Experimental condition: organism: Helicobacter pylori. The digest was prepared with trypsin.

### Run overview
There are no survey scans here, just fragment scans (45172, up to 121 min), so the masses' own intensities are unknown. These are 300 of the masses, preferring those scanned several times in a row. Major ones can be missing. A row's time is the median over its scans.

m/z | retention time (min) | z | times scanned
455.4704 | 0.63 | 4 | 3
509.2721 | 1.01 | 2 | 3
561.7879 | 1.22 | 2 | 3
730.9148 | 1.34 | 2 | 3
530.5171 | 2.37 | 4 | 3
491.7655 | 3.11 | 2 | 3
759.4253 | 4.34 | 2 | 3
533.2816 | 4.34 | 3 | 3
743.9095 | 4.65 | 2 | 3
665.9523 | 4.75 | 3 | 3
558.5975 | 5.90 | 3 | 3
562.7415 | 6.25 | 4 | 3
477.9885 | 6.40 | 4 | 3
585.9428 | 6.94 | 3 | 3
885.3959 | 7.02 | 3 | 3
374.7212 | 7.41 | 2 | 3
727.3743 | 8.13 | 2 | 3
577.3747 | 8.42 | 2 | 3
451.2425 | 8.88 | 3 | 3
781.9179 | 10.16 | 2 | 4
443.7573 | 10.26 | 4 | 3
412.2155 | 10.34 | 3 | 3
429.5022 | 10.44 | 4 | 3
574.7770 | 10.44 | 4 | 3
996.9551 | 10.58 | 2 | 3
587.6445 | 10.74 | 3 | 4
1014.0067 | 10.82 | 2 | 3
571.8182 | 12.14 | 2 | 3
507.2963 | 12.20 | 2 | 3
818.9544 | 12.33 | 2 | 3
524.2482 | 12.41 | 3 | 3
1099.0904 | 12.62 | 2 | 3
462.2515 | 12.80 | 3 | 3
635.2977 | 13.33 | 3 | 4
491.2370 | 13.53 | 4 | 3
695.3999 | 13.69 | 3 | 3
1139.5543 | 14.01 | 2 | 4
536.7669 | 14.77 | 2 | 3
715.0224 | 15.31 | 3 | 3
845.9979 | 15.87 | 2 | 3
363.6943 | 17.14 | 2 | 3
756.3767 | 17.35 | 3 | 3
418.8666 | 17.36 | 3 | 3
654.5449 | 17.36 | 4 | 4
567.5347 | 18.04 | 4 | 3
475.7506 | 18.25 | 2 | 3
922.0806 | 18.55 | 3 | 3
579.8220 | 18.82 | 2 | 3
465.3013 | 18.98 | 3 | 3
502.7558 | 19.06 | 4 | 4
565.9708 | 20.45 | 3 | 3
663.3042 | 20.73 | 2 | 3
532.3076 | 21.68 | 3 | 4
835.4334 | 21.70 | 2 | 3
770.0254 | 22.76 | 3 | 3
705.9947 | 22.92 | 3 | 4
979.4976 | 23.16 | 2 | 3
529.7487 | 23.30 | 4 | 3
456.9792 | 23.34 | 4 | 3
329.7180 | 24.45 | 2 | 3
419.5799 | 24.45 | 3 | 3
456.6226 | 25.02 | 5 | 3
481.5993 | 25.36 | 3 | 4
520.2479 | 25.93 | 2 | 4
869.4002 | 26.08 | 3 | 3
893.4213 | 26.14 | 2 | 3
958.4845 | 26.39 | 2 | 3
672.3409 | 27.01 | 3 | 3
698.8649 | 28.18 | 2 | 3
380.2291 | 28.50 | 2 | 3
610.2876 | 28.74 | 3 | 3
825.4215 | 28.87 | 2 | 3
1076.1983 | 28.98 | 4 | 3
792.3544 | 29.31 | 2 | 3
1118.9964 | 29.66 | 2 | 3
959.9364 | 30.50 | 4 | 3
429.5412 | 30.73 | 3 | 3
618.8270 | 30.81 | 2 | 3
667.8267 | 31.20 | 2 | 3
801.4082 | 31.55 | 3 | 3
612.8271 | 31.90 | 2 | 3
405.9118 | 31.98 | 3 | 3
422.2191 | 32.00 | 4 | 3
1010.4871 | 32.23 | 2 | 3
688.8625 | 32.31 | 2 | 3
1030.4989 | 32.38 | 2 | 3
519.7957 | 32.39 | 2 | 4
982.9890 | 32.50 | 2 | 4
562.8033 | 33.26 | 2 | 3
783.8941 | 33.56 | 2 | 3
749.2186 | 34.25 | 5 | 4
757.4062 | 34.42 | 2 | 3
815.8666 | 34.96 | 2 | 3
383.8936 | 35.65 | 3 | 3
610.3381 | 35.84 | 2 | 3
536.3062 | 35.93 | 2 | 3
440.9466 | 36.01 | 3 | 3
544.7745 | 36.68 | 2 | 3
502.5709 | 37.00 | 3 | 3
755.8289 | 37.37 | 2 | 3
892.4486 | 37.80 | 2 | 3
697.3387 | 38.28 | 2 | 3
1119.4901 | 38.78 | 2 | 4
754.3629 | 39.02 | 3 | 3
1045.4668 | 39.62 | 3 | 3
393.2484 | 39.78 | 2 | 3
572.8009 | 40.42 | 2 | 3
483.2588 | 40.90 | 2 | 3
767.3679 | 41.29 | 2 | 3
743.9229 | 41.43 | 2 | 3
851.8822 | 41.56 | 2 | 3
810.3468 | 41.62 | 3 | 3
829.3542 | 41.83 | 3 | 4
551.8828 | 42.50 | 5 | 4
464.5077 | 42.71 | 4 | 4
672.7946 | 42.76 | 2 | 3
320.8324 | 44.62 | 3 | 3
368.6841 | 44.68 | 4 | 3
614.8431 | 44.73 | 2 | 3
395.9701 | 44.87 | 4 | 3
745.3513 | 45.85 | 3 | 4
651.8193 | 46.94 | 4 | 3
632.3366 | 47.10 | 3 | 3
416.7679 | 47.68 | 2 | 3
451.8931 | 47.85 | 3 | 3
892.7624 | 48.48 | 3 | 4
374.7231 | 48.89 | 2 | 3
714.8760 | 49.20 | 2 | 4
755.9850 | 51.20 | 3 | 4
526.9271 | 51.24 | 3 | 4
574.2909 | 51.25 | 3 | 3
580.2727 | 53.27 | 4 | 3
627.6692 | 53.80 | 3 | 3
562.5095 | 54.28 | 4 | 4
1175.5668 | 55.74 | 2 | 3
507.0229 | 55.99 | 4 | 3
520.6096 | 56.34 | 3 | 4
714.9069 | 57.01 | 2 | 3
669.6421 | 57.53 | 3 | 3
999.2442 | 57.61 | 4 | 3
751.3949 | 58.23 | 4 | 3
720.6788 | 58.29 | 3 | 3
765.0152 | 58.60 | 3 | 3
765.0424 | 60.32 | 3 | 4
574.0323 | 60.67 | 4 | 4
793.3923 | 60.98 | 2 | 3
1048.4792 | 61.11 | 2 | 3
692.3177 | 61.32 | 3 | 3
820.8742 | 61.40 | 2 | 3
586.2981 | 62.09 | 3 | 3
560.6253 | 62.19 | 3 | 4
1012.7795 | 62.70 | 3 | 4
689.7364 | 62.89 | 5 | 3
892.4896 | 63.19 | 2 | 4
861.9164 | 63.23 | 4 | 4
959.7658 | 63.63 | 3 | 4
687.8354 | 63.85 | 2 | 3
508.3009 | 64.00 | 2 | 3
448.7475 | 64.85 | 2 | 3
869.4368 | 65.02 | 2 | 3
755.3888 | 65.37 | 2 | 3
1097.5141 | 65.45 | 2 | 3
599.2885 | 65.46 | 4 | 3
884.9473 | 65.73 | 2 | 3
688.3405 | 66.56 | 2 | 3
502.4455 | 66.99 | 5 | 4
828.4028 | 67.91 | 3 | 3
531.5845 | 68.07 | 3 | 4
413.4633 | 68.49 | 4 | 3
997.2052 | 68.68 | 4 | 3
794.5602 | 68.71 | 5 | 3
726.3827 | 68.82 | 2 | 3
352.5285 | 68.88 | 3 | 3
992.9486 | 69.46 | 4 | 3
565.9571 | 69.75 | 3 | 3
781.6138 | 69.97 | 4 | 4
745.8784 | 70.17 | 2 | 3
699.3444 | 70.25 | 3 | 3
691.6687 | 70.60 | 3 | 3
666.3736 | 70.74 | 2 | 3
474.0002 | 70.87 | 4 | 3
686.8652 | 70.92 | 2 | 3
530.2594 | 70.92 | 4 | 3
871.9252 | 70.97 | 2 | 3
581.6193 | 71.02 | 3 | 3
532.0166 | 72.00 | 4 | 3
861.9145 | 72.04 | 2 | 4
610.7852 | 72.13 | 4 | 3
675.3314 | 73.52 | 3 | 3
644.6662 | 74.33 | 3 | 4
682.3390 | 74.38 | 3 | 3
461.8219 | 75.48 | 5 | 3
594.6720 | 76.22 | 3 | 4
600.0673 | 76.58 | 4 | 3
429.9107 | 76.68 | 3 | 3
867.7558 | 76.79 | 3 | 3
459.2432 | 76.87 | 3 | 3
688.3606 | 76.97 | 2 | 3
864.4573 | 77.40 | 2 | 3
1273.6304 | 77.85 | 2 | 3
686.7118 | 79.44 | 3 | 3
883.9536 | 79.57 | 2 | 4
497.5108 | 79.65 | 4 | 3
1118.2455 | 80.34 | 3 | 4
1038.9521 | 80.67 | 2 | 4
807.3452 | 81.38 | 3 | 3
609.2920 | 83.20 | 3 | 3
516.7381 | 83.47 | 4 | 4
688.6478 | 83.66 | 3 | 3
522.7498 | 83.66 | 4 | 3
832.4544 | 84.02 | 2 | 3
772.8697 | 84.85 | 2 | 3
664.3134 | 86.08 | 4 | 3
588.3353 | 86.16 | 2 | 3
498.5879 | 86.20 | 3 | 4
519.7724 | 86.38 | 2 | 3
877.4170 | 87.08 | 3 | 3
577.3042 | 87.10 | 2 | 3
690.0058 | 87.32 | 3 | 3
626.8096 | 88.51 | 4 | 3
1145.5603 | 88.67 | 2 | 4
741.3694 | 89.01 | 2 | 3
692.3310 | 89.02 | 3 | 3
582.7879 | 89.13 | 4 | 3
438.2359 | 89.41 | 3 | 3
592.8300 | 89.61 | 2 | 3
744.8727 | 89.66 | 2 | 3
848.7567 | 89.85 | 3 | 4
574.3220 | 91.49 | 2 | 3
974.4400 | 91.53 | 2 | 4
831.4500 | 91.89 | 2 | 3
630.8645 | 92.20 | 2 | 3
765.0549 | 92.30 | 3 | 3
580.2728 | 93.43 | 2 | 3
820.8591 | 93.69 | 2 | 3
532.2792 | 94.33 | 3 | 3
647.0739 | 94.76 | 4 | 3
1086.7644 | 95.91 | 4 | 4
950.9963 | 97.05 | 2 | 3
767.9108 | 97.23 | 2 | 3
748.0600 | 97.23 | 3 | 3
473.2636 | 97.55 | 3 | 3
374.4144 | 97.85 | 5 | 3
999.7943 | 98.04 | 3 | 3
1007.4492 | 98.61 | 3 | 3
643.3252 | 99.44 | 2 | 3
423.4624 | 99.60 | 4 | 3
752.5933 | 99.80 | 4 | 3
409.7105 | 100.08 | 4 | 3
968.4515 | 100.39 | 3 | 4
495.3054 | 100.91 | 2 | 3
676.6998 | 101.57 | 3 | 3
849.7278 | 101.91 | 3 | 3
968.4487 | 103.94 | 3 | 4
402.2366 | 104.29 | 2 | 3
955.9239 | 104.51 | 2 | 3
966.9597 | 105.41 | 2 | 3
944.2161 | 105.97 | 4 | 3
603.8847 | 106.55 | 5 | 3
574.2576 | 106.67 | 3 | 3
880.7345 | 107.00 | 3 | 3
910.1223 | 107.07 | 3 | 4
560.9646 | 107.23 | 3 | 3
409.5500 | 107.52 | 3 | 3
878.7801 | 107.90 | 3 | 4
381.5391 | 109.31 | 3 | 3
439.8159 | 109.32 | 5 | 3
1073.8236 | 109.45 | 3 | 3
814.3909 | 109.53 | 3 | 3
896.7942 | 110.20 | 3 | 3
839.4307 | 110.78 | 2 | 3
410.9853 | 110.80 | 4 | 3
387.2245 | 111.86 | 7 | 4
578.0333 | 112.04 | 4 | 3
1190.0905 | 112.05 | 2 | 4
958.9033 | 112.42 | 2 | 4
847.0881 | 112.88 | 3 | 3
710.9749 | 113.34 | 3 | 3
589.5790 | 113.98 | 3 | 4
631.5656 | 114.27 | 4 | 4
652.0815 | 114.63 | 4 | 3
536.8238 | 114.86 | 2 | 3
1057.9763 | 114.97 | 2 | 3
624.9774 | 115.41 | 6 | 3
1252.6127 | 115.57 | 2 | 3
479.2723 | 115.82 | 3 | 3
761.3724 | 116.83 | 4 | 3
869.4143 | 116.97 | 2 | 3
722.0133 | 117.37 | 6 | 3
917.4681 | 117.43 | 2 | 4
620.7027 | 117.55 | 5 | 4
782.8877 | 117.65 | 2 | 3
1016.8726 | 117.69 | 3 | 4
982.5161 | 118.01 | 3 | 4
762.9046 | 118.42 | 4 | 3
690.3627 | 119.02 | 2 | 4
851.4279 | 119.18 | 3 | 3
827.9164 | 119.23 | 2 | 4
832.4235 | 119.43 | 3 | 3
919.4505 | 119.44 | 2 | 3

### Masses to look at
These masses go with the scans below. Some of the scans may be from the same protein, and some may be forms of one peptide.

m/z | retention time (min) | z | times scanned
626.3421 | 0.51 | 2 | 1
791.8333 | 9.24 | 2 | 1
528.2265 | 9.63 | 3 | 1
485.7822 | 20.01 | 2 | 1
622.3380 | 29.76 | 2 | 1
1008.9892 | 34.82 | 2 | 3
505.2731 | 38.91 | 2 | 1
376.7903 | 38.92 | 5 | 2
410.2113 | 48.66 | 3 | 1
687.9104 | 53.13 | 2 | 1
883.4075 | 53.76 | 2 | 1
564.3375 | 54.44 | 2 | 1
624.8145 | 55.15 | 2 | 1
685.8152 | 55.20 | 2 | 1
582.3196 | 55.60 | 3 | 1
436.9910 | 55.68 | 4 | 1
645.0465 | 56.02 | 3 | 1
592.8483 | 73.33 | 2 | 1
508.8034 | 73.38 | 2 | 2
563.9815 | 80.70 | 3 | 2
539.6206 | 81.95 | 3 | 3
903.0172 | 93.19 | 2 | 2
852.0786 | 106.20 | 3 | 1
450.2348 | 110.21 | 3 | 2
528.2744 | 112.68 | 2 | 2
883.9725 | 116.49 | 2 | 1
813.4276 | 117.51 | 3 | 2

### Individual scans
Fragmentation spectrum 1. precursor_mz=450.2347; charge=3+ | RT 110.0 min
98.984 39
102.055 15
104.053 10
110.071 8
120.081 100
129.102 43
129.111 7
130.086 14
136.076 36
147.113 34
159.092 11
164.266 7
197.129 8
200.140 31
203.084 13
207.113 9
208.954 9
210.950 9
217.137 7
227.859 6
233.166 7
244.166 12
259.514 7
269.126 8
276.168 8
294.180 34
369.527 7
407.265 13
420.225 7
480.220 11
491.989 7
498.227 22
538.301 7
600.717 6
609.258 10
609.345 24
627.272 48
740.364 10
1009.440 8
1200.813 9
Fragment assignments: y1 +K at 147.113, y2 +F at 294.180, y3 +L at 407.265, y4 +M at 538.301, y5 +A at 609.345, b4 at 498.227, b5 +E at 627.272, b6 +I at 740.364, y1-H2O at 129.102, y1-NH3 at 130.086, y2-H2O at 276.168, b2-NH3 at 269.126, b4-H2O at 480.220, b5-H2O at 609.258, a1 at 102.055, int(AM) at 203.084, M immonium at 104.053, F immonium at 120.081
Putative peptide: ERPDEIAMLFK [0.99]
Protein: Flagellar M-ring protein (fliF, A0AAE7PEJ2)

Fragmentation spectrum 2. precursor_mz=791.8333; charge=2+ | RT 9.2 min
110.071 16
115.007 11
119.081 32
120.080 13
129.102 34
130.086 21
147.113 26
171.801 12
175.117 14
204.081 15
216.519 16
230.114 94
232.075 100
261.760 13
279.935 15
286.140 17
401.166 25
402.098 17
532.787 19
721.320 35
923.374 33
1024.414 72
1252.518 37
Fragment assignments: y1 +R at 175.117, y5 at 721.320, y7 +SD at 923.374, y8 +T at 1024.414, y10 +DL at 1252.518, b2 +AC[Carbamidomethyl] at 232.075, a2 at 204.081, H immonium at 110.071
Putative peptide: AC[Carbamidomethyl]VDLTSDYMHDR [0.99]
Protein: a variant or close relative of Chaperone protein ClpB (AA973_00175, A0A1A9H704)

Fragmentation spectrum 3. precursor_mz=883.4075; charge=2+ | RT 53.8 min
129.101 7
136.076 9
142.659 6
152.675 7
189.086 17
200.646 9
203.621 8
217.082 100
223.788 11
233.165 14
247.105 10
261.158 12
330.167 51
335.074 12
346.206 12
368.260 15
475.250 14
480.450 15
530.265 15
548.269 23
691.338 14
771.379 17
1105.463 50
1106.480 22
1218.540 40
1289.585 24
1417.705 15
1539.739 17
Fragment assignments: y3 +AQK at 346.206, y4 +E at 475.250, y9 at 1105.463, y10 +L at 1218.540, y11 +A at 1289.585, b2 +SE at 217.082, b3 +I at 330.167, b5 +FA at 548.269, y1-H2O at 129.101, b5-H2O at 530.265, a2 at 189.086, int(IF-CO) at 233.165, int(IF) at 261.158
Putative peptide: SEIFALDEEQEEAQK [0.99]
Protein: Chorismate synthase (aroC, P56122)

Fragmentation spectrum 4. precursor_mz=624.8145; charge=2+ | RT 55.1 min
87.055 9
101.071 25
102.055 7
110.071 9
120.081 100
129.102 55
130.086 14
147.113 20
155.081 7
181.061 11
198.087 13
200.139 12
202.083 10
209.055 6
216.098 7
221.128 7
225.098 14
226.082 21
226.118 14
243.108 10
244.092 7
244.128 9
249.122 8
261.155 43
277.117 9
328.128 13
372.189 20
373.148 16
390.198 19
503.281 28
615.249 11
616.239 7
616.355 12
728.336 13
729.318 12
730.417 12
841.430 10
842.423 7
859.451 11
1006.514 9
Fragment assignments: y1 +K at 147.113, y2 +N at 261.155, y3 +E at 390.198, y4 +L at 503.281, y6 +NI at 730.417, y7 +E at 859.451, y8 +F at 1006.514, b2 +QN at 243.108, y1-H2O at 129.102, y1-NH3 at 130.086, y2-NH3 at 244.128, y3-H2O at 372.189, y7-NH3 at 842.423, b2-H2O at 225.098, b2-NH3 at 226.082, b3-NH3 at 373.148, b5-H2O at 615.249, b5-NH3 at 616.239, b6-H2O at 728.336, b6-NH3 at 729.318, a1 at 101.071, int(EN-CO) at 216.098, int(EN) at 244.092, int(FE-CO) at 249.122, int(FE) at 277.117, N immonium at 87.055, E immonium at 102.055, F immonium at 120.081
Putative peptide: QNFENILENK [0.99]
Protein: Flagellar M-ring protein (fliF, A0AAE7PEJ2)

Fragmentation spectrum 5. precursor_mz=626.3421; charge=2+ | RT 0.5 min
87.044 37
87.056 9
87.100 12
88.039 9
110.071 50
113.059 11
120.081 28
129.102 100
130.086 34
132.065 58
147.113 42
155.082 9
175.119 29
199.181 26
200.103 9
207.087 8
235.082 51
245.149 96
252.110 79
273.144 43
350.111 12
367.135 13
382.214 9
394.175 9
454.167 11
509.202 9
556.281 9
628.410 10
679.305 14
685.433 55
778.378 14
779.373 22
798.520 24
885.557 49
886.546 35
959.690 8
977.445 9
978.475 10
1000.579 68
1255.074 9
Fragment assignments: y1 +R at 175.119, y6 at 628.410, y7 +G at 685.433, y8 +I at 798.520, y9 +S at 885.557, y10 +D at 1000.579, b2 +NH at 252.110, b3 +D at 367.135, b4 +S at 454.167, b2-NH3 at 235.082, b3-NH3 at 350.111, a1 at 87.056, D immonium at 88.039, H immonium at 110.071
Putative peptide: NHDSIGGVALIR [0.99]
Protein: Chorismate synthase (aroC, P56122)

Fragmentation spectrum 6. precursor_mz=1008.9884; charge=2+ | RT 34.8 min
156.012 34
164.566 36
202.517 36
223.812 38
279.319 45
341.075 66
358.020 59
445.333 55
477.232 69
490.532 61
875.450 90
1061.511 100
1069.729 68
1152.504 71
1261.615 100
Fragment assignments: y4 at 477.232, y8 at 875.450, y10 +GE at 1061.511, y12 +SI at 1261.615
Putative peptide: IVNENGESIGEGDILENSK [0.35] / IVNENGESLGEGDILENSK [0.25] / another sequence or form [0.40]
The sequence fits with Ile and with Leu.
Protein: Flagellar M-ring protein (fliF, A0AAE7PEJ2), if the peptide is right

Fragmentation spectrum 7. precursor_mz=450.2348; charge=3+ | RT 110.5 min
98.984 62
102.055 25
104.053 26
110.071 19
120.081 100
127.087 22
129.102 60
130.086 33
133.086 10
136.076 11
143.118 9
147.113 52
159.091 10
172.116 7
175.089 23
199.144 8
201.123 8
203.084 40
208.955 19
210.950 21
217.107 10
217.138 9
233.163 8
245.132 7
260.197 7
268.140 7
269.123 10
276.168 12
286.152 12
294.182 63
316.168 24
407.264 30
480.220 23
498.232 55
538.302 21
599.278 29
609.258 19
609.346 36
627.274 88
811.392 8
The same precursor as scan 1. Shared peaks include that scan's b4, b5, y1, y2, y3, y4 and y5.
Fragment assignments: y1 +K at 147.113, y2 +F at 294.182, y3 +L at 407.264, y4 +M at 538.302, y5 +A at 609.346, b2 +ER at 286.152, b4 +PD at 498.232, b5 +E at 627.274, b7 +IA at 811.392, y1-H2O at 129.102, y1-NH3 at 130.086, b2-H2O at 268.140, b2-NH3 at 269.123, b4-H2O at 480.220, b5-H2O at 609.258, a1 at 102.055, a5 at 599.278, int(AM-CO) at 175.089, int(AM) at 203.084, int(ML-CO) at 217.138, int(ML) at 245.132, int(IAM) at 316.168, M immonium at 104.053, F immonium at 120.081
Putative peptide: ERPDEIAMLFK [0.99]
Protein: Flagellar M-ring protein (fliF, A0AAE7PEJ2)

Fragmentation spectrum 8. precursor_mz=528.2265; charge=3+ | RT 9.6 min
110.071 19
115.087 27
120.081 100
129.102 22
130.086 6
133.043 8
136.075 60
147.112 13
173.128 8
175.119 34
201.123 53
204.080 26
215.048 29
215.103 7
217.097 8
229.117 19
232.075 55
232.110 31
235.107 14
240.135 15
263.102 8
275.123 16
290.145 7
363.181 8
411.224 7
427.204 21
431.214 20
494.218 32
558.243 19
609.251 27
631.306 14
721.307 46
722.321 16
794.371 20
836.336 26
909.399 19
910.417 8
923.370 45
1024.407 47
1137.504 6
The same neutral mass as scan 2, in a different charge state and at about the same time. The peaks in common include scan 2's b2, y1, y5, y7 and y8.
Fragment assignments: y1 +R at 175.119, y2 +D at 290.145, y3 +H at 427.204, y4 +M at 558.243, y5 +Y at 721.307, y6 +D at 836.336, y7 +S at 923.370, y8 +T at 1024.407, y9 +L at 1137.504, b2 +AC[Carbamidomethyl] at 232.075, a2 at 204.080, int(DL-CO) at 201.123, int(VD) at 215.103, int(DL) at 229.117, H immonium at 110.071, C(cam) immonium at 133.043, Y immonium at 136.075
Putative peptide: AC[Carbamidomethyl]VDLTSDYMHDR [0.99]
Protein: a variant or close relative of Chaperone protein ClpB (AA973_00175, A0A1A9H704)

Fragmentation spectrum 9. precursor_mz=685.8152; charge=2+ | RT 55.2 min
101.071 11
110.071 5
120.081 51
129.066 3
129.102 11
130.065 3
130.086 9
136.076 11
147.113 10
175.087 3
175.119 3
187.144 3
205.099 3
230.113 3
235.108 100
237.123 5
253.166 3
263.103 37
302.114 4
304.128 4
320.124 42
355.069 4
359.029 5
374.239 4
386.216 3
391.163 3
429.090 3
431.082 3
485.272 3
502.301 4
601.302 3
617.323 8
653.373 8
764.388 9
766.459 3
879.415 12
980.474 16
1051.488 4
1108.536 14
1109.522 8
Fragment assignments: y1 +K at 147.113, y3 +NI at 374.239, y4 +Q at 502.301, y5 +D at 617.323, y6 +F at 764.388, y7 +D at 879.415, y8 +T at 980.474, y9 +A at 1051.488, y10 +G at 1108.536, b2 +DF at 263.103, b3 +G at 320.124, b4 +A at 391.163, y1-H2O at 129.102, y1-NH3 at 130.086, y4-NH3 at 485.272, b3-H2O at 302.114, a2 at 235.108, int(GA) at 129.066, int(FG) at 205.099, int(GAT) at 230.113, Q immonium at 101.071, F immonium at 120.081
Putative peptide: DFGATDFDQNIK [0.99]
Protein: Flagellar M-ring protein (fliF, A0AAE7PEJ2)

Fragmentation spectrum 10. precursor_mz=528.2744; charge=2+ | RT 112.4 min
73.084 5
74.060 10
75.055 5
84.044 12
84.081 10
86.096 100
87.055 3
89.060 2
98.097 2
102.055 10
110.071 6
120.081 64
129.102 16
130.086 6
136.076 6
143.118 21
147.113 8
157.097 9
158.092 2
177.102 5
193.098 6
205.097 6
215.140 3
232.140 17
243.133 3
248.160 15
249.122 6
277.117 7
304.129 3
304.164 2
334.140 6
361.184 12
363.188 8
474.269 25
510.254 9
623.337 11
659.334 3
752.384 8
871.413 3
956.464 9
Fragment assignments: y1 +K at 147.113, y2 +T at 248.160, y3 +D at 363.188, y4 +F at 510.254, y5 +I at 623.337, y6 +E at 752.384, y8 +GF at 956.464, b2 +VG at 157.097, b3 +F at 304.164, y1-NH3 at 130.086, a2 at 129.102, int(GF-CO) at 177.102, int(GF) at 205.097, int(EI-CO) at 215.140, int(EI) at 243.133, int(FE-CO) at 249.122, int(FE) at 277.117, int(GFE) at 334.140, T immonium at 74.060, E-H2O immonium at 84.044, K-NH3 immonium at 84.081, L/I immonium at 86.096, E immonium at 102.055, F immonium at 120.081
Putative peptide: VGFEIFDTK [0.99]
Protein: Flagellar M-ring protein (fliF, A0AAE7PEJ2)

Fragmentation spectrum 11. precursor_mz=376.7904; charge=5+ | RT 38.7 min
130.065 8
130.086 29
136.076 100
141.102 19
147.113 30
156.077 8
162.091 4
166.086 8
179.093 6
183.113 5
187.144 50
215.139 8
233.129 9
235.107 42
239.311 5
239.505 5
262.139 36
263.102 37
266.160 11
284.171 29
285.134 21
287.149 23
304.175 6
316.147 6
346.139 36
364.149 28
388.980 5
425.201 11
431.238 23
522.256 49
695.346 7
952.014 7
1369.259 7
Fragment assignments: y1 +K at 147.113, y2 +H at 284.171, y3 +F at 431.238, y5 +TY at 695.346, b4++ at 266.160, y1-NH3 at 130.086, int(DFT-H2O) at 346.139, int(DFT) at 364.149, Y immonium at 136.076
Putative peptide: NLFRPSHADFTYFHK [0.85] / another sequence or form [0.15]
Protein: Chorismate synthase (aroC, P56122)

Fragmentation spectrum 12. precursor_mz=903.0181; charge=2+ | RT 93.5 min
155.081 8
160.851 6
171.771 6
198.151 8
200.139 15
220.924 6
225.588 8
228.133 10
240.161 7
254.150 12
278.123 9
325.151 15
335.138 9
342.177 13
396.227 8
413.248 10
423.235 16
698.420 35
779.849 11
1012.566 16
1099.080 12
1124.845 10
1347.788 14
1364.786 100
Fragment assignments: y7 at 698.420, y10 +SNI at 1012.566, y14 at 1364.786, b2 +QV at 228.133, b4 +GG at 342.177, b4-NH3 at 325.151, b5-H2O at 423.235, a2 at 200.139, int(PG) at 155.081, int(GVP) at 254.150
Putative peptide: QVGGVPGVVSNIGPVQGLK [0.90]
Protein: Flagellar M-ring protein (fliF, A0AAE7PEJ2)

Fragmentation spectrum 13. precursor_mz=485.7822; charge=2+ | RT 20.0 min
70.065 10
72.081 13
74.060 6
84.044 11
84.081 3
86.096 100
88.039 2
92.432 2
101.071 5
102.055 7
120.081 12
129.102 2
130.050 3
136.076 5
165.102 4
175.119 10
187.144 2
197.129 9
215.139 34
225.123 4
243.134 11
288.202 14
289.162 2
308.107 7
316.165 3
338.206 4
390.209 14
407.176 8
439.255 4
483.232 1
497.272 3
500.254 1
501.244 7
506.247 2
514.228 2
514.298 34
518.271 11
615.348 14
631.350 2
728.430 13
Fragment assignments: y1 +R at 175.119, y2 +L at 288.202, y4 +PE at 514.298, y5 +T at 615.348, y6 +L at 728.430, b2 +EL at 243.134, y4-NH3 at 497.272, b2-H2O at 225.123, b3-H2O at 338.206, b4-H2O at 439.255, a1 at 102.055, a2 at 215.139, P immonium at 70.065, T immonium at 74.060, E-H2O immonium at 84.044, L/I immonium at 86.096
Putative peptide: ELLTPELR [0.99]
Protein: Chaperone protein ClpB (AA973_00175, A0A1A9H704)

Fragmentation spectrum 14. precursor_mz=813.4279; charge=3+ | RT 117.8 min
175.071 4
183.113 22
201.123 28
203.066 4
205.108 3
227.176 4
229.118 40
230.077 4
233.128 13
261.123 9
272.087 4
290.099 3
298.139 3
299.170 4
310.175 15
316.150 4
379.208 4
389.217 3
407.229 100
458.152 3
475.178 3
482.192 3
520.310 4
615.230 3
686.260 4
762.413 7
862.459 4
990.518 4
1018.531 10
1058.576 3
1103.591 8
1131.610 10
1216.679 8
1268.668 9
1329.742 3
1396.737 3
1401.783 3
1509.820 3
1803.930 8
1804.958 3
Fragment assignments: y2 +YK at 310.175, y3 +P at 407.229, y4 +I at 520.310, y6 +NQ at 762.413, y8 +QQ at 1018.531, y9 +L at 1131.610, y10 +H at 1268.668, y11 +Q at 1396.737, y12 +L at 1509.820, b2 +LD at 229.118, b3 +S at 316.150, y3-H2O at 389.217, b3-H2O at 298.139, b6-NH3 at 615.230, b7-NH3 at 686.260, a2 at 201.123, int(SS) at 175.071, int(DS) at 203.066, int(LI) at 227.176, int(DN) at 230.077, int(PY-CO) at 233.128, int(PY) at 261.123, int(DSS-H2O) at 272.087, int(DSS) at 290.099, int(NAL) at 299.170, int(LQH) at 379.208
Putative peptide: LDSSDNALILQHLQQNQIPYK [0.99]
Protein: Flagellar M-ring protein (fliF, A0AAE7PEJ2)

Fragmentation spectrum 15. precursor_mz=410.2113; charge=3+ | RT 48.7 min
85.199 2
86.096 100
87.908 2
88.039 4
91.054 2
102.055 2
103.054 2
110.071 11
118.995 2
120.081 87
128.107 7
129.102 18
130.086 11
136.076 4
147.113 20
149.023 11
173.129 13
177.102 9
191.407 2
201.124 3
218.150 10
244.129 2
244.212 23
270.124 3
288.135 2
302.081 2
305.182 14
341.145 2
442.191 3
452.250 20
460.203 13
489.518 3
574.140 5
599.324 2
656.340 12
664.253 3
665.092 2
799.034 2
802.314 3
Fragment assignments: y1 +K at 147.113, y2 +A at 218.150, y3 +S at 305.182, y4 +F at 452.250, y5 +F at 599.324, y6 +G at 656.340, b2 +DK at 244.129, b4 +DT at 460.203, y1-H2O at 129.102, y1-NH3 at 130.086, y2-NH3 at 201.124, b3-H2O at 341.145, b4-H2O at 442.191, a1 at 88.039, L/I immonium at 86.096, F immonium at 120.081
Putative peptide: DKDTLGFFSAK [0.99]
Protein: Chaperone protein ClpB (AA973_00175, A0A1A9H704)

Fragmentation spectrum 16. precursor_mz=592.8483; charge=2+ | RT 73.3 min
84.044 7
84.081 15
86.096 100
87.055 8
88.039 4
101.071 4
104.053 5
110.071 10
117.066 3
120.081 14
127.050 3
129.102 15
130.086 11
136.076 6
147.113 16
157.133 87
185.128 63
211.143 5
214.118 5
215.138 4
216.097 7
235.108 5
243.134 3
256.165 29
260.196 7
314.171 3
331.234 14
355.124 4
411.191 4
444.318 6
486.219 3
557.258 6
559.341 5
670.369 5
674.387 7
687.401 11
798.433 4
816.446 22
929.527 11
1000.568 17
Fragment assignments: y1 +K at 147.113, y2 +L at 260.196, y3 +A at 331.234, y4 +I at 444.318, y5 +D at 559.341, y6 +Q at 687.401, y7 +E at 816.446, y8 +L at 929.527, y9 +A at 1000.568, b2 +AL at 185.128, b3 +A at 256.165, y1-H2O at 129.102, y1-NH3 at 130.086, y7-H2O at 798.433, a2 at 157.133, int(LE-CO) at 215.138, int(LE) at 243.134, int(ALE) at 314.171, int(LEQD) at 486.219, E-H2O immonium at 84.044, K-NH3 immonium at 84.081, L/I immonium at 86.096, D immonium at 88.039, Q immonium at 101.071
Putative peptide: ALALEQDIALK [0.99]
Protein: Chaperone protein ClpB (AA973_00175, A0A1A9H704)

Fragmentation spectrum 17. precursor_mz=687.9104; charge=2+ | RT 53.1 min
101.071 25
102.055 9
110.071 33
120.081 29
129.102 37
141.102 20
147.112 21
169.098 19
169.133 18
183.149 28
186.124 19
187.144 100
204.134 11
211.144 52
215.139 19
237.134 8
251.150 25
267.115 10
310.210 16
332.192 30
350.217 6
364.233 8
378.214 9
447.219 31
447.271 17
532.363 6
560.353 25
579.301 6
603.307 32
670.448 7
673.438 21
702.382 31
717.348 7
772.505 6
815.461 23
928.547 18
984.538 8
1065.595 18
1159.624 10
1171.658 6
Fragment assignments: none
Putative peptide: unknown

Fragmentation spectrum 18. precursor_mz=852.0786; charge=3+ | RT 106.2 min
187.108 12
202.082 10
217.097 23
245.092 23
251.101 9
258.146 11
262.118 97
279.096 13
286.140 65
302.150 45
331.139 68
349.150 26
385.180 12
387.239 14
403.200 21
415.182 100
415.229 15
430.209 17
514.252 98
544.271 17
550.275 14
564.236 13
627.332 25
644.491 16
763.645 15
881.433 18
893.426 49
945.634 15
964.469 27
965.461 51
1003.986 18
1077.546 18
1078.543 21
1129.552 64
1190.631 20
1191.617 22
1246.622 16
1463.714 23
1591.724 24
Fragment assignments: none
Putative peptide: unassigned

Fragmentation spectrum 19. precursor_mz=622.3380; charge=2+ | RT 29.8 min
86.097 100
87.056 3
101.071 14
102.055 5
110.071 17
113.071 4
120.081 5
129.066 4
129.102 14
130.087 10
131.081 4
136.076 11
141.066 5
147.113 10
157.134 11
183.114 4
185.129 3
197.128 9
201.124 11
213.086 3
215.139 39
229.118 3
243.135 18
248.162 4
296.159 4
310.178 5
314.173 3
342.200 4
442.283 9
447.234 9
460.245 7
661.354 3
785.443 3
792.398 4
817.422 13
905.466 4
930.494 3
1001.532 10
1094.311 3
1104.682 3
Fragment assignments: y1 +K at 147.113, y2 +Y at 310.178, y3 +H at 447.234, y6 +EQL at 817.422, y7 +L at 930.494, y8 +A at 1001.532, b2 +EL at 243.135, b3 +A at 314.173, y1-H2O at 129.102, y1-NH3 at 130.087, b3-H2O at 296.159, a1 at 102.055, a2 at 215.139, int(LA-CO) at 157.134, int(LA) at 185.129, L/I immonium at 86.097, Q immonium at 101.071, H immonium at 110.071, Y immonium at 136.076
Putative peptide: ELALEQLHYK [0.99]
Protein: a variant or close relative of Flagellar M-ring protein (fliF, A0AAE7PEJ2)

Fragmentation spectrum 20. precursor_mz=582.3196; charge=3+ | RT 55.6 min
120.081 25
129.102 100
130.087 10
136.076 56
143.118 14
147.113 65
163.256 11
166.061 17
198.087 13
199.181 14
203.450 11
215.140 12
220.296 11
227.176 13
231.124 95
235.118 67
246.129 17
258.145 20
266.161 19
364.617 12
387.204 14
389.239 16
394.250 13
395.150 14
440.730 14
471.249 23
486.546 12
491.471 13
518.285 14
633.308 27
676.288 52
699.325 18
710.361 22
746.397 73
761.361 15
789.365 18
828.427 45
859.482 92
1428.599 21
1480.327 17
Fragment assignments: y1 +K at 147.113, y3 +IE at 389.239, y4 +E at 518.285, y5 +D at 633.308, y6 +L at 746.397, y7 +L at 859.482, b2 +KH at 266.161, b6++ at 387.204, y1-H2O at 129.102, y1-NH3 at 130.087, y2-H2O at 258.145, int(PHC[Carbamidomethyl]) at 395.150, int(LLDE) at 471.249
Putative peptide: KHPHC[Carbamidomethyl]LLLLDEIEK [0.99]
Protein: Chaperone protein ClpB (AA973_00175, A0A1A9H704)

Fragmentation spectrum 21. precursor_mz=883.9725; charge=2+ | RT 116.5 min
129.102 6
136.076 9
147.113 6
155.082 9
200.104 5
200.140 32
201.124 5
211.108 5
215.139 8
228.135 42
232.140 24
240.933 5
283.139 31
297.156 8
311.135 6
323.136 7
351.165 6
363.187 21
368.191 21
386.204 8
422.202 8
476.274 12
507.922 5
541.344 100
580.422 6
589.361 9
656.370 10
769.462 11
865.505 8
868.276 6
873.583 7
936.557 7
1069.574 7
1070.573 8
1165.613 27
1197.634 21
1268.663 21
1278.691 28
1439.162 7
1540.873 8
Fragment assignments: y2 +GR at 232.140, y5 +PVI at 541.344, y6 +D at 656.370, y7 +L at 769.462, y10 +DNA at 1069.574, y11 +Q at 1197.634, y12 +A at 1268.663, b2 +NL at 228.135, b4 +SA at 386.204, b2-NH3 at 211.108, b3-H2O at 297.156, b4-H2O at 368.191, a2 at 200.140, int(AQ) at 200.104, int(LS) at 201.124, y10 isotope at 1070.573
Putative peptide: NLSALAQDNALDPVIGR [0.99]
Protein: Chaperone protein ClpB (AA973_00175, A0A1A9H704)

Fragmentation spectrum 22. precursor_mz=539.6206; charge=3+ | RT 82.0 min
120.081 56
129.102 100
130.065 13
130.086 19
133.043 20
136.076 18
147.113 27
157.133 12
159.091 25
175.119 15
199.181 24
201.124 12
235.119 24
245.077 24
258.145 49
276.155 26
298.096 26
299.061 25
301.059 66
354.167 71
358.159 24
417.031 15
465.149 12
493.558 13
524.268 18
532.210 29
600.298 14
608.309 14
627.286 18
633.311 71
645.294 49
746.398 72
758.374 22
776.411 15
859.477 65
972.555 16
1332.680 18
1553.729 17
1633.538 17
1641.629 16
Compared with scan 20, the neutral mass is about 128.10 Da lighter. The peaks in common include that scan's y1, y5, y6 and y7.
Fragment assignments: y1 +K at 147.113, y2 +E at 276.155, y5 +DEI at 633.311, y6 +L at 746.398, y7 +L at 859.477, y8 +L at 972.555, b2 +HP at 235.119, b4 +HC[Carbamidomethyl] at 532.210, b5 +L at 645.294, b6 +L at 758.374, y1-H2O at 129.102, y1-NH3 at 130.086, y2-H2O at 258.145, b3-H2O at 354.167, b5-H2O at 627.286, int(DE) at 245.077, int(HC[Carbamidomethyl]) at 298.096, int(LDE) at 358.159, int(HC[Carbamidomethyl]LL) at 524.268, C(cam) immonium at 133.043
Putative peptide: HPHC[Carbamidomethyl]LLLLDEIEK [0.99]
Protein: Chaperone protein ClpB (AA973_00175, A0A1A9H704)

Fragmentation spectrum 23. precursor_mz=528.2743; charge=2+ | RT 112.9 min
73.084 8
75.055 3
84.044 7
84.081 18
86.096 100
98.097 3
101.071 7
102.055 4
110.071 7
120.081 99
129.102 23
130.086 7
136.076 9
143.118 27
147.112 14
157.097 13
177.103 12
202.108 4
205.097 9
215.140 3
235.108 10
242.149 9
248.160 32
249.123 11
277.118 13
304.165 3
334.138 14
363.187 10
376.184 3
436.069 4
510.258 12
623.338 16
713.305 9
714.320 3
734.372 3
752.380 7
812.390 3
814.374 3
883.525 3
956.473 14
The same precursor as scan 10. Shared peaks include scan 10's b3, y1, y2, y3, y4, y5, y6 and y8.
Fragment assignments: y1 +K at 147.112, y2 +T at 248.160, y3 +D at 363.187, y4 +F at 510.258, y5 +I at 623.338, y6 +E at 752.380, y8 +GF at 956.473, b2 +VG at 157.097, b3 +F at 304.165, y1-NH3 at 130.086, y6-H2O at 734.372, a2 at 129.102, int(GF-CO) at 177.103, int(GF) at 205.097, int(FE-CO) at 249.123, int(FE) at 277.118, int(GFE) at 334.138, int(IFD) at 376.184, E-H2O immonium at 84.044, K-NH3 immonium at 84.081, L/I immonium at 86.096, E immonium at 102.055, F immonium at 120.081
Putative peptide: VGFEIFDTK [0.99]
Protein: Flagellar M-ring protein (fliF, A0AAE7PEJ2)

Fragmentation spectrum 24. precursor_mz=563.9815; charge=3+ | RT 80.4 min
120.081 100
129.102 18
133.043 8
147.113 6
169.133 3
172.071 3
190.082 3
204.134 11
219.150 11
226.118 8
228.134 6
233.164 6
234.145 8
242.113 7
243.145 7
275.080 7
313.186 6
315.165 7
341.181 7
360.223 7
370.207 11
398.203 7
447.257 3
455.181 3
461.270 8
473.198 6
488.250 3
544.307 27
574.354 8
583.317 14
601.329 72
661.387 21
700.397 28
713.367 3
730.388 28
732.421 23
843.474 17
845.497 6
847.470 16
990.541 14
Fragment assignments: y1 +K at 147.113, y2 +G at 204.134, y4 +GV at 360.223, y5 +S at 447.257, y6 +P at 544.307, y7 +G at 601.329, y8 +V at 700.397, y9 +F at 847.470, b2 +NK at 243.145, b6 at 583.317, b7 +F at 730.388, b8 +L at 843.474, b9 +F at 990.541, y1-H2O at 129.102, b2-NH3 at 226.118, b7-NH3 at 713.367, int(GPS) at 242.113, int(PVGS) at 341.181, int(PSGVG) at 398.203, int(PVGSF) at 488.250, F immonium at 120.081
Putative peptide: NKPVGSFLFVGPSGVGK [0.99]
Protein: Chaperone protein ClpB (AA973_00175, A0A1A9H704)
Probable second peptide in the scan: DGQTAVC[Carbamidomethyl]NLASINLSK, charge 3, m/z 564.28; its peaks: y2 at 234.145, y4 at 461.270, b5 at 473.198, y5 at 574.354, y6 at 661.387, y7 at 732.421

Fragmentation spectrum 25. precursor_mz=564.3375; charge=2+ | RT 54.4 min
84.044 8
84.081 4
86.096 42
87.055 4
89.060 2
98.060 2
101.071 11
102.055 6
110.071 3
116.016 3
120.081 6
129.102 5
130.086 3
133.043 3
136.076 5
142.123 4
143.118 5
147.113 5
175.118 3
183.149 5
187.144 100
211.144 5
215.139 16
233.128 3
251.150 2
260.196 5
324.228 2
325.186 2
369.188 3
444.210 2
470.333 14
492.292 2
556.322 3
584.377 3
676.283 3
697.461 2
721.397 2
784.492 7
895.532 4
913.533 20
Fragment assignments: y1 +K at 147.113, y2 +L at 260.196, y4 +PI at 470.333, y5 +N at 584.377, y6 +L at 697.461, y7 +S at 784.492, y8 +E at 913.533, b2 +TI at 215.139, y1-H2O at 129.102, y1-NH3 at 130.086, y8-H2O at 895.532, a2 at 187.144, int(PI-CO) at 183.149, int(PI) at 211.144, int(PIL) at 324.228, int(LNP) at 325.186, int(ESLN) at 444.210, E-H2O immonium at 84.044, K-NH3 immonium at 84.081, L/I immonium at 86.096, N immonium at 87.055, E immonium at 102.055
Putative peptide: TIESLNPILK [0.99]
Protein: Flagellar M-ring protein (fliF, A0AAE7PEJ2)

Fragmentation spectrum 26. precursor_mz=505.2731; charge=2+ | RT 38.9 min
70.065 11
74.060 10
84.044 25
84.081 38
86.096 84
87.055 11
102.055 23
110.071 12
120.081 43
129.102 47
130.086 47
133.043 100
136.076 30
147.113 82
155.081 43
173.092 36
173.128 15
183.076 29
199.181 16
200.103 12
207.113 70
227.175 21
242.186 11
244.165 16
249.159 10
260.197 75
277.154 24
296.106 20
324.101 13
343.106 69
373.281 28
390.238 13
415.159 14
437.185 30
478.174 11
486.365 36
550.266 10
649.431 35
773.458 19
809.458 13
Fragment assignments: y1 +K at 147.113, y2 +L at 260.197, y3 +I at 373.281, y4 +L at 486.365, y5 +Y at 649.431, y6 +C[Carbamidomethyl] at 809.458, y1-H2O at 129.102, y1-NH3 at 130.086, y2-H2O at 242.186, b2-H2O at 183.076, b3-H2O at 343.106, a1 at 102.055, a2 at 173.092, int(LI-CO) at 199.181, int(LI) at 227.175, int(YL-CO) at 249.159, int(YL) at 277.154, int(C[Carbamidomethyl]Y-CO) at 296.106, int(C[Carbamidomethyl]Y) at 324.101, int(YLI) at 390.238, int(C[Carbamidomethyl]YL) at 437.185, int(C[Carbamidomethyl]YLI) at 550.266, E-H2O immonium at 84.044, K-NH3 immonium at 84.081, L/I immonium at 86.096, C(cam) immonium at 133.043, Y immonium at 136.076
Putative peptide: EAC[Carbamidomethyl]YLILK [0.99]
Protein: Chaperone protein ClpB (AA973_00175, A0A1A9H704)

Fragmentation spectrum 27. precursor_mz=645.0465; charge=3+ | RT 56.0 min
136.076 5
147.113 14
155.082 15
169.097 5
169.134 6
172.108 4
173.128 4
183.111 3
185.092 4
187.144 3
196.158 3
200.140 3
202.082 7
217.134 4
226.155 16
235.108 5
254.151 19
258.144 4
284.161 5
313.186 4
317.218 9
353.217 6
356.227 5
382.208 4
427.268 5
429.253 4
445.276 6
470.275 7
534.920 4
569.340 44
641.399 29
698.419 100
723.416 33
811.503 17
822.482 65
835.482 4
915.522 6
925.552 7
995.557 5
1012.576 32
Compared with scan 12, this peptide measures about 128.10 Da heavier. Recurring here: that scan's y7 and y10. Moved by the same mass: scan 12's b2 to 356.227 (b3 here), b4 to 470.275 (b5 here).
Fragment assignments: y1 +K at 147.113, y3 +GL at 317.218, y4 +Q at 445.276, y6 +PV at 641.399, y7 +G at 698.419, y8 +I at 811.503, y9 +N at 925.552, y10 +S at 1012.576, b3 +KQV at 356.227, b5 +GG at 470.275, b6 +V at 569.340, b8 +PG at 723.416, b9 +V at 822.482, y4-H2O at 427.268, y10-NH3 at 995.557, int(PG) at 155.082, int(SN) at 202.082, int(GVP) at 254.151, int(VGGV) at 313.186, int(VPGV) at 353.217, int(NIGP) at 382.208
Putative peptide: KQVGGVPGVVSNIGPVQGLK [0.99]
Protein: Flagellar M-ring protein (fliF, A0AAE7PEJ2)

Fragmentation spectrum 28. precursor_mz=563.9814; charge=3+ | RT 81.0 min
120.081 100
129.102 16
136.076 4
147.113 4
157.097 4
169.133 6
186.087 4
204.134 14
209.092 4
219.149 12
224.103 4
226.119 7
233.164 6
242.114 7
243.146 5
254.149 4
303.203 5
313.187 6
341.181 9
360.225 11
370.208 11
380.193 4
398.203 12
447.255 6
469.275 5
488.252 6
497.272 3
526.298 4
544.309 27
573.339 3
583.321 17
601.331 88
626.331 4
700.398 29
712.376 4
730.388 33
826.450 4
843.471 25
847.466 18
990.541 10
Same precursor as scan 24. Shared peaks include scan 24's y1, y2, y4, y5, y6, y7, y8 and y9.
Fragment assignments: y1 +K at 147.113, y2 +G at 204.134, y3 +V at 303.203, y4 +G at 360.225, y5 +S at 447.255, y6 +P at 544.309, y7 +G at 601.331, y8 +V at 700.398, y9 +F at 847.466, b2 +NK at 243.146, b6 at 583.321, b7 +F at 730.388, b8 +L at 843.471, b9 +F at 990.541, y1-H2O at 129.102, y6-H2O at 526.298, b2-NH3 at 226.119, b7-H2O at 712.376, b8-NH3 at 826.450, int(VG) at 157.097, int(GPS-H2O) at 224.103, int(GPS) at 242.114, int(PVG) at 254.149, int(PVGS) at 341.181, int(PSGVG) at 398.203, int(PVGSF) at 488.252, F immonium at 120.081
Putative peptide: NKPVGSFLFVGPSGVGK [0.99]
Protein: Chaperone protein ClpB (AA973_00175, A0A1A9H704)

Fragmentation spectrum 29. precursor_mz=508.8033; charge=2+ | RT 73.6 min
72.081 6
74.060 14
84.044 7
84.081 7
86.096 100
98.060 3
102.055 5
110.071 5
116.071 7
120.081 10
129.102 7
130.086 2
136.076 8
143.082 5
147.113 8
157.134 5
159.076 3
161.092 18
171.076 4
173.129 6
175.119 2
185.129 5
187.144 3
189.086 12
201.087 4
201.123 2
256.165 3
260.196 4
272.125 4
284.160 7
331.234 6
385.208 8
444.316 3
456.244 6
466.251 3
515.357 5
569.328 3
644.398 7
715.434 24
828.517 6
Fragment assignments: y1 +K at 147.113, y2 +L at 260.196, y3 +A at 331.234, y4 +L at 444.316, y5 +A at 515.357, y6 +E at 644.398, y7 +A at 715.434, y8 +I at 828.517, b2 +TS at 189.086, y1-H2O at 129.102, y1-NH3 at 130.086, b2-H2O at 171.076, b3-H2O at 284.160, a1 at 74.060, a2 at 161.092, int(IA-CO) at 157.134, int(SI-CO) at 173.129, int(IA) at 185.129, int(AE) at 201.087, int(SI) at 201.123, int(ALA) at 256.165, int(AEA) at 272.125, int(IAEA) at 385.208, E-H2O immonium at 84.044, K-NH3 immonium at 84.081, L/I immonium at 86.096, E immonium at 102.055
Putative peptide: TSIAEALALK [0.99]
Protein: Chaperone protein ClpB (AA973_00175, A0A1A9H704)

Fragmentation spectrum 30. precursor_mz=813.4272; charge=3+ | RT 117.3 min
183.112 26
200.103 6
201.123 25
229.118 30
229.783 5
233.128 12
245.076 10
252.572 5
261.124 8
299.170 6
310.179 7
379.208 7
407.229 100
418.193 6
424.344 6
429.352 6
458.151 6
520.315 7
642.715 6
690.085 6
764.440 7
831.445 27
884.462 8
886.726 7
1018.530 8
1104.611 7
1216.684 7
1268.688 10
The same precursor as scan 14. Recurring here: scan 14's b2, y2, y3, y4, y8 and y10.
Fragment assignments: y2 +YK at 310.179, y3 +P at 407.229, y4 +I at 520.315, y8 at 1018.530, y10 +HL at 1268.688, b2 +LD at 229.118, a2 at 201.123, int(PY-CO) at 233.128, int(PY) at 261.124, int(NAL) at 299.170, int(LQH) at 379.208
Putative peptide: LDSSDNALILQHLQQNQIPYK [0.90]
Protein: Flagellar M-ring protein (fliF, A0AAE7PEJ2)

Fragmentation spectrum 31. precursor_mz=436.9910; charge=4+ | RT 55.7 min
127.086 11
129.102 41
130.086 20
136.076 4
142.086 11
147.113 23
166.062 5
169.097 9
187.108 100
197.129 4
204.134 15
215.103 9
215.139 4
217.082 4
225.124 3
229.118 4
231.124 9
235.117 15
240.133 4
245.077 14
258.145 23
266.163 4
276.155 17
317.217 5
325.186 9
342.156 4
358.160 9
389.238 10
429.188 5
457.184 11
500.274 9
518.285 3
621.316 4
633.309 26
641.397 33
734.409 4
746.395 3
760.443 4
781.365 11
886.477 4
Same neutral mass as scan 20, at another charge and at about the same time. Recurring here: scan 20's b2, y1, y3, y4, y5 and y6.
Fragment assignments: y1 +K at 147.113, y2 +E at 276.155, y3 +I at 389.238, y4 +E at 518.285, y5 +D at 633.309, y6 +L at 746.395, b2 +KH at 266.163, b4 +PH at 500.274, b7 +C[Carbamidomethyl]LL at 886.477, y1-H2O at 129.102, y1-NH3 at 130.086, y2-H2O at 258.145, int(LDE) at 358.160, int(PHC[Carbamidomethyl]LL) at 621.316, int(PHC[Carbamidomethyl]LLL) at 734.409
Putative peptide: KHPHC[Carbamidomethyl]LLLLDEIEK [0.99]
Protein: Chaperone protein ClpB (AA973_00175, A0A1A9H704)

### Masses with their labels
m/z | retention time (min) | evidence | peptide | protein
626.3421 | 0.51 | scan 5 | NHDSIGGVALIR | aroC
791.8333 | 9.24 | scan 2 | AC[Carbamidomethyl]VDLTSDYMHDR | a variant or close relative of Chaperone protein ClpB (A0A1A9H704)
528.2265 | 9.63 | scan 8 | AC[Carbamidomethyl]VDLTSDYMHDR | a variant or close relative of Chaperone protein ClpB (A0A1A9H704)
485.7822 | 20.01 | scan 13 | ELLTPELR | Chaperone protein ClpB (A0A1A9H704)
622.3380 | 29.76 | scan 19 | ELALEQLHYK | a variant or close relative of fliF
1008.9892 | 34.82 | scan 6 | IVNENGESIGEGDILENSK (only a guess) | fliF, if the peptide is right
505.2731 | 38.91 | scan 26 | EAC[Carbamidomethyl]YLILK | Chaperone protein ClpB (A0A1A9H704)
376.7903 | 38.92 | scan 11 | NLFRPSHADFTYFHK | aroC
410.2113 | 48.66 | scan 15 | DKDTLGFFSAK | Chaperone protein ClpB (A0A1A9H704)
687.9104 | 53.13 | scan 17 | unknown | -
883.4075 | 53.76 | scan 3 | SEIFALDEEQEEAQK | aroC
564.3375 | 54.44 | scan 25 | TIESLNPILK | fliF
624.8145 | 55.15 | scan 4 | QNFENILENK | fliF
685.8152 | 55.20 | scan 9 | DFGATDFDQNIK | fliF
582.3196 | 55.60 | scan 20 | KHPHC[Carbamidomethyl]LLLLDEIEK | Chaperone protein ClpB (A0A1A9H704)
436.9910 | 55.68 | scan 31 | KHPHC[Carbamidomethyl]LLLLDEIEK | Chaperone protein ClpB (A0A1A9H704)
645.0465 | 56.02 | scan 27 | KQVGGVPGVVSNIGPVQGLK | fliF
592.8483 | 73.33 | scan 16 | ALALEQDIALK | Chaperone protein ClpB (A0A1A9H704)
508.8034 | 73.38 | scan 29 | TSIAEALALK | Chaperone protein ClpB (A0A1A9H704)
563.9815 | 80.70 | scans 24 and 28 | NKPVGSFLFVGPSGVGK | Chaperone protein ClpB (A0A1A9H704)
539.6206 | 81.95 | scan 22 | HPHC[Carbamidomethyl]LLLLDEIEK | Chaperone protein ClpB (A0A1A9H704)
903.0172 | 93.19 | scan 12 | QVGGVPGVVSNIGPVQGLK | fliF
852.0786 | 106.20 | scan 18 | unknown | -
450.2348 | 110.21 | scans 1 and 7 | ERPDEIAMLFK | fliF
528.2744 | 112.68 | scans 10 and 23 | VGFEIFDTK | fliF
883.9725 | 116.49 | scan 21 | NLSALAQDNALDPVIGR | Chaperone protein ClpB (A0A1A9H704)
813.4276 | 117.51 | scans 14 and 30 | LDSSDNALILQHLQQNQIPYK | fliF

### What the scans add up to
- Scans 1, 4, 7, 9, 10, 12, 14, 19, 23, 25, 27 and 30: 9 peptides of Flagellar M-ring protein (fliF, A0AAE7PEJ2) or of its close relatives. Scan 6 may belong here too.
- Scans 2, 8, 13, 15, 16, 20, 21, 22, 24, 26, 28, 29 and 31: 10 peptides of Chaperone protein ClpB (AA973_00175, A0A1A9H704) or of its close relatives.
- Scans 3, 5 and 11: 3 peptides of Chorismate synthase (aroC, P56122). These scans cover residues 98-112, 173-187 and 196-207 of its 365 residues.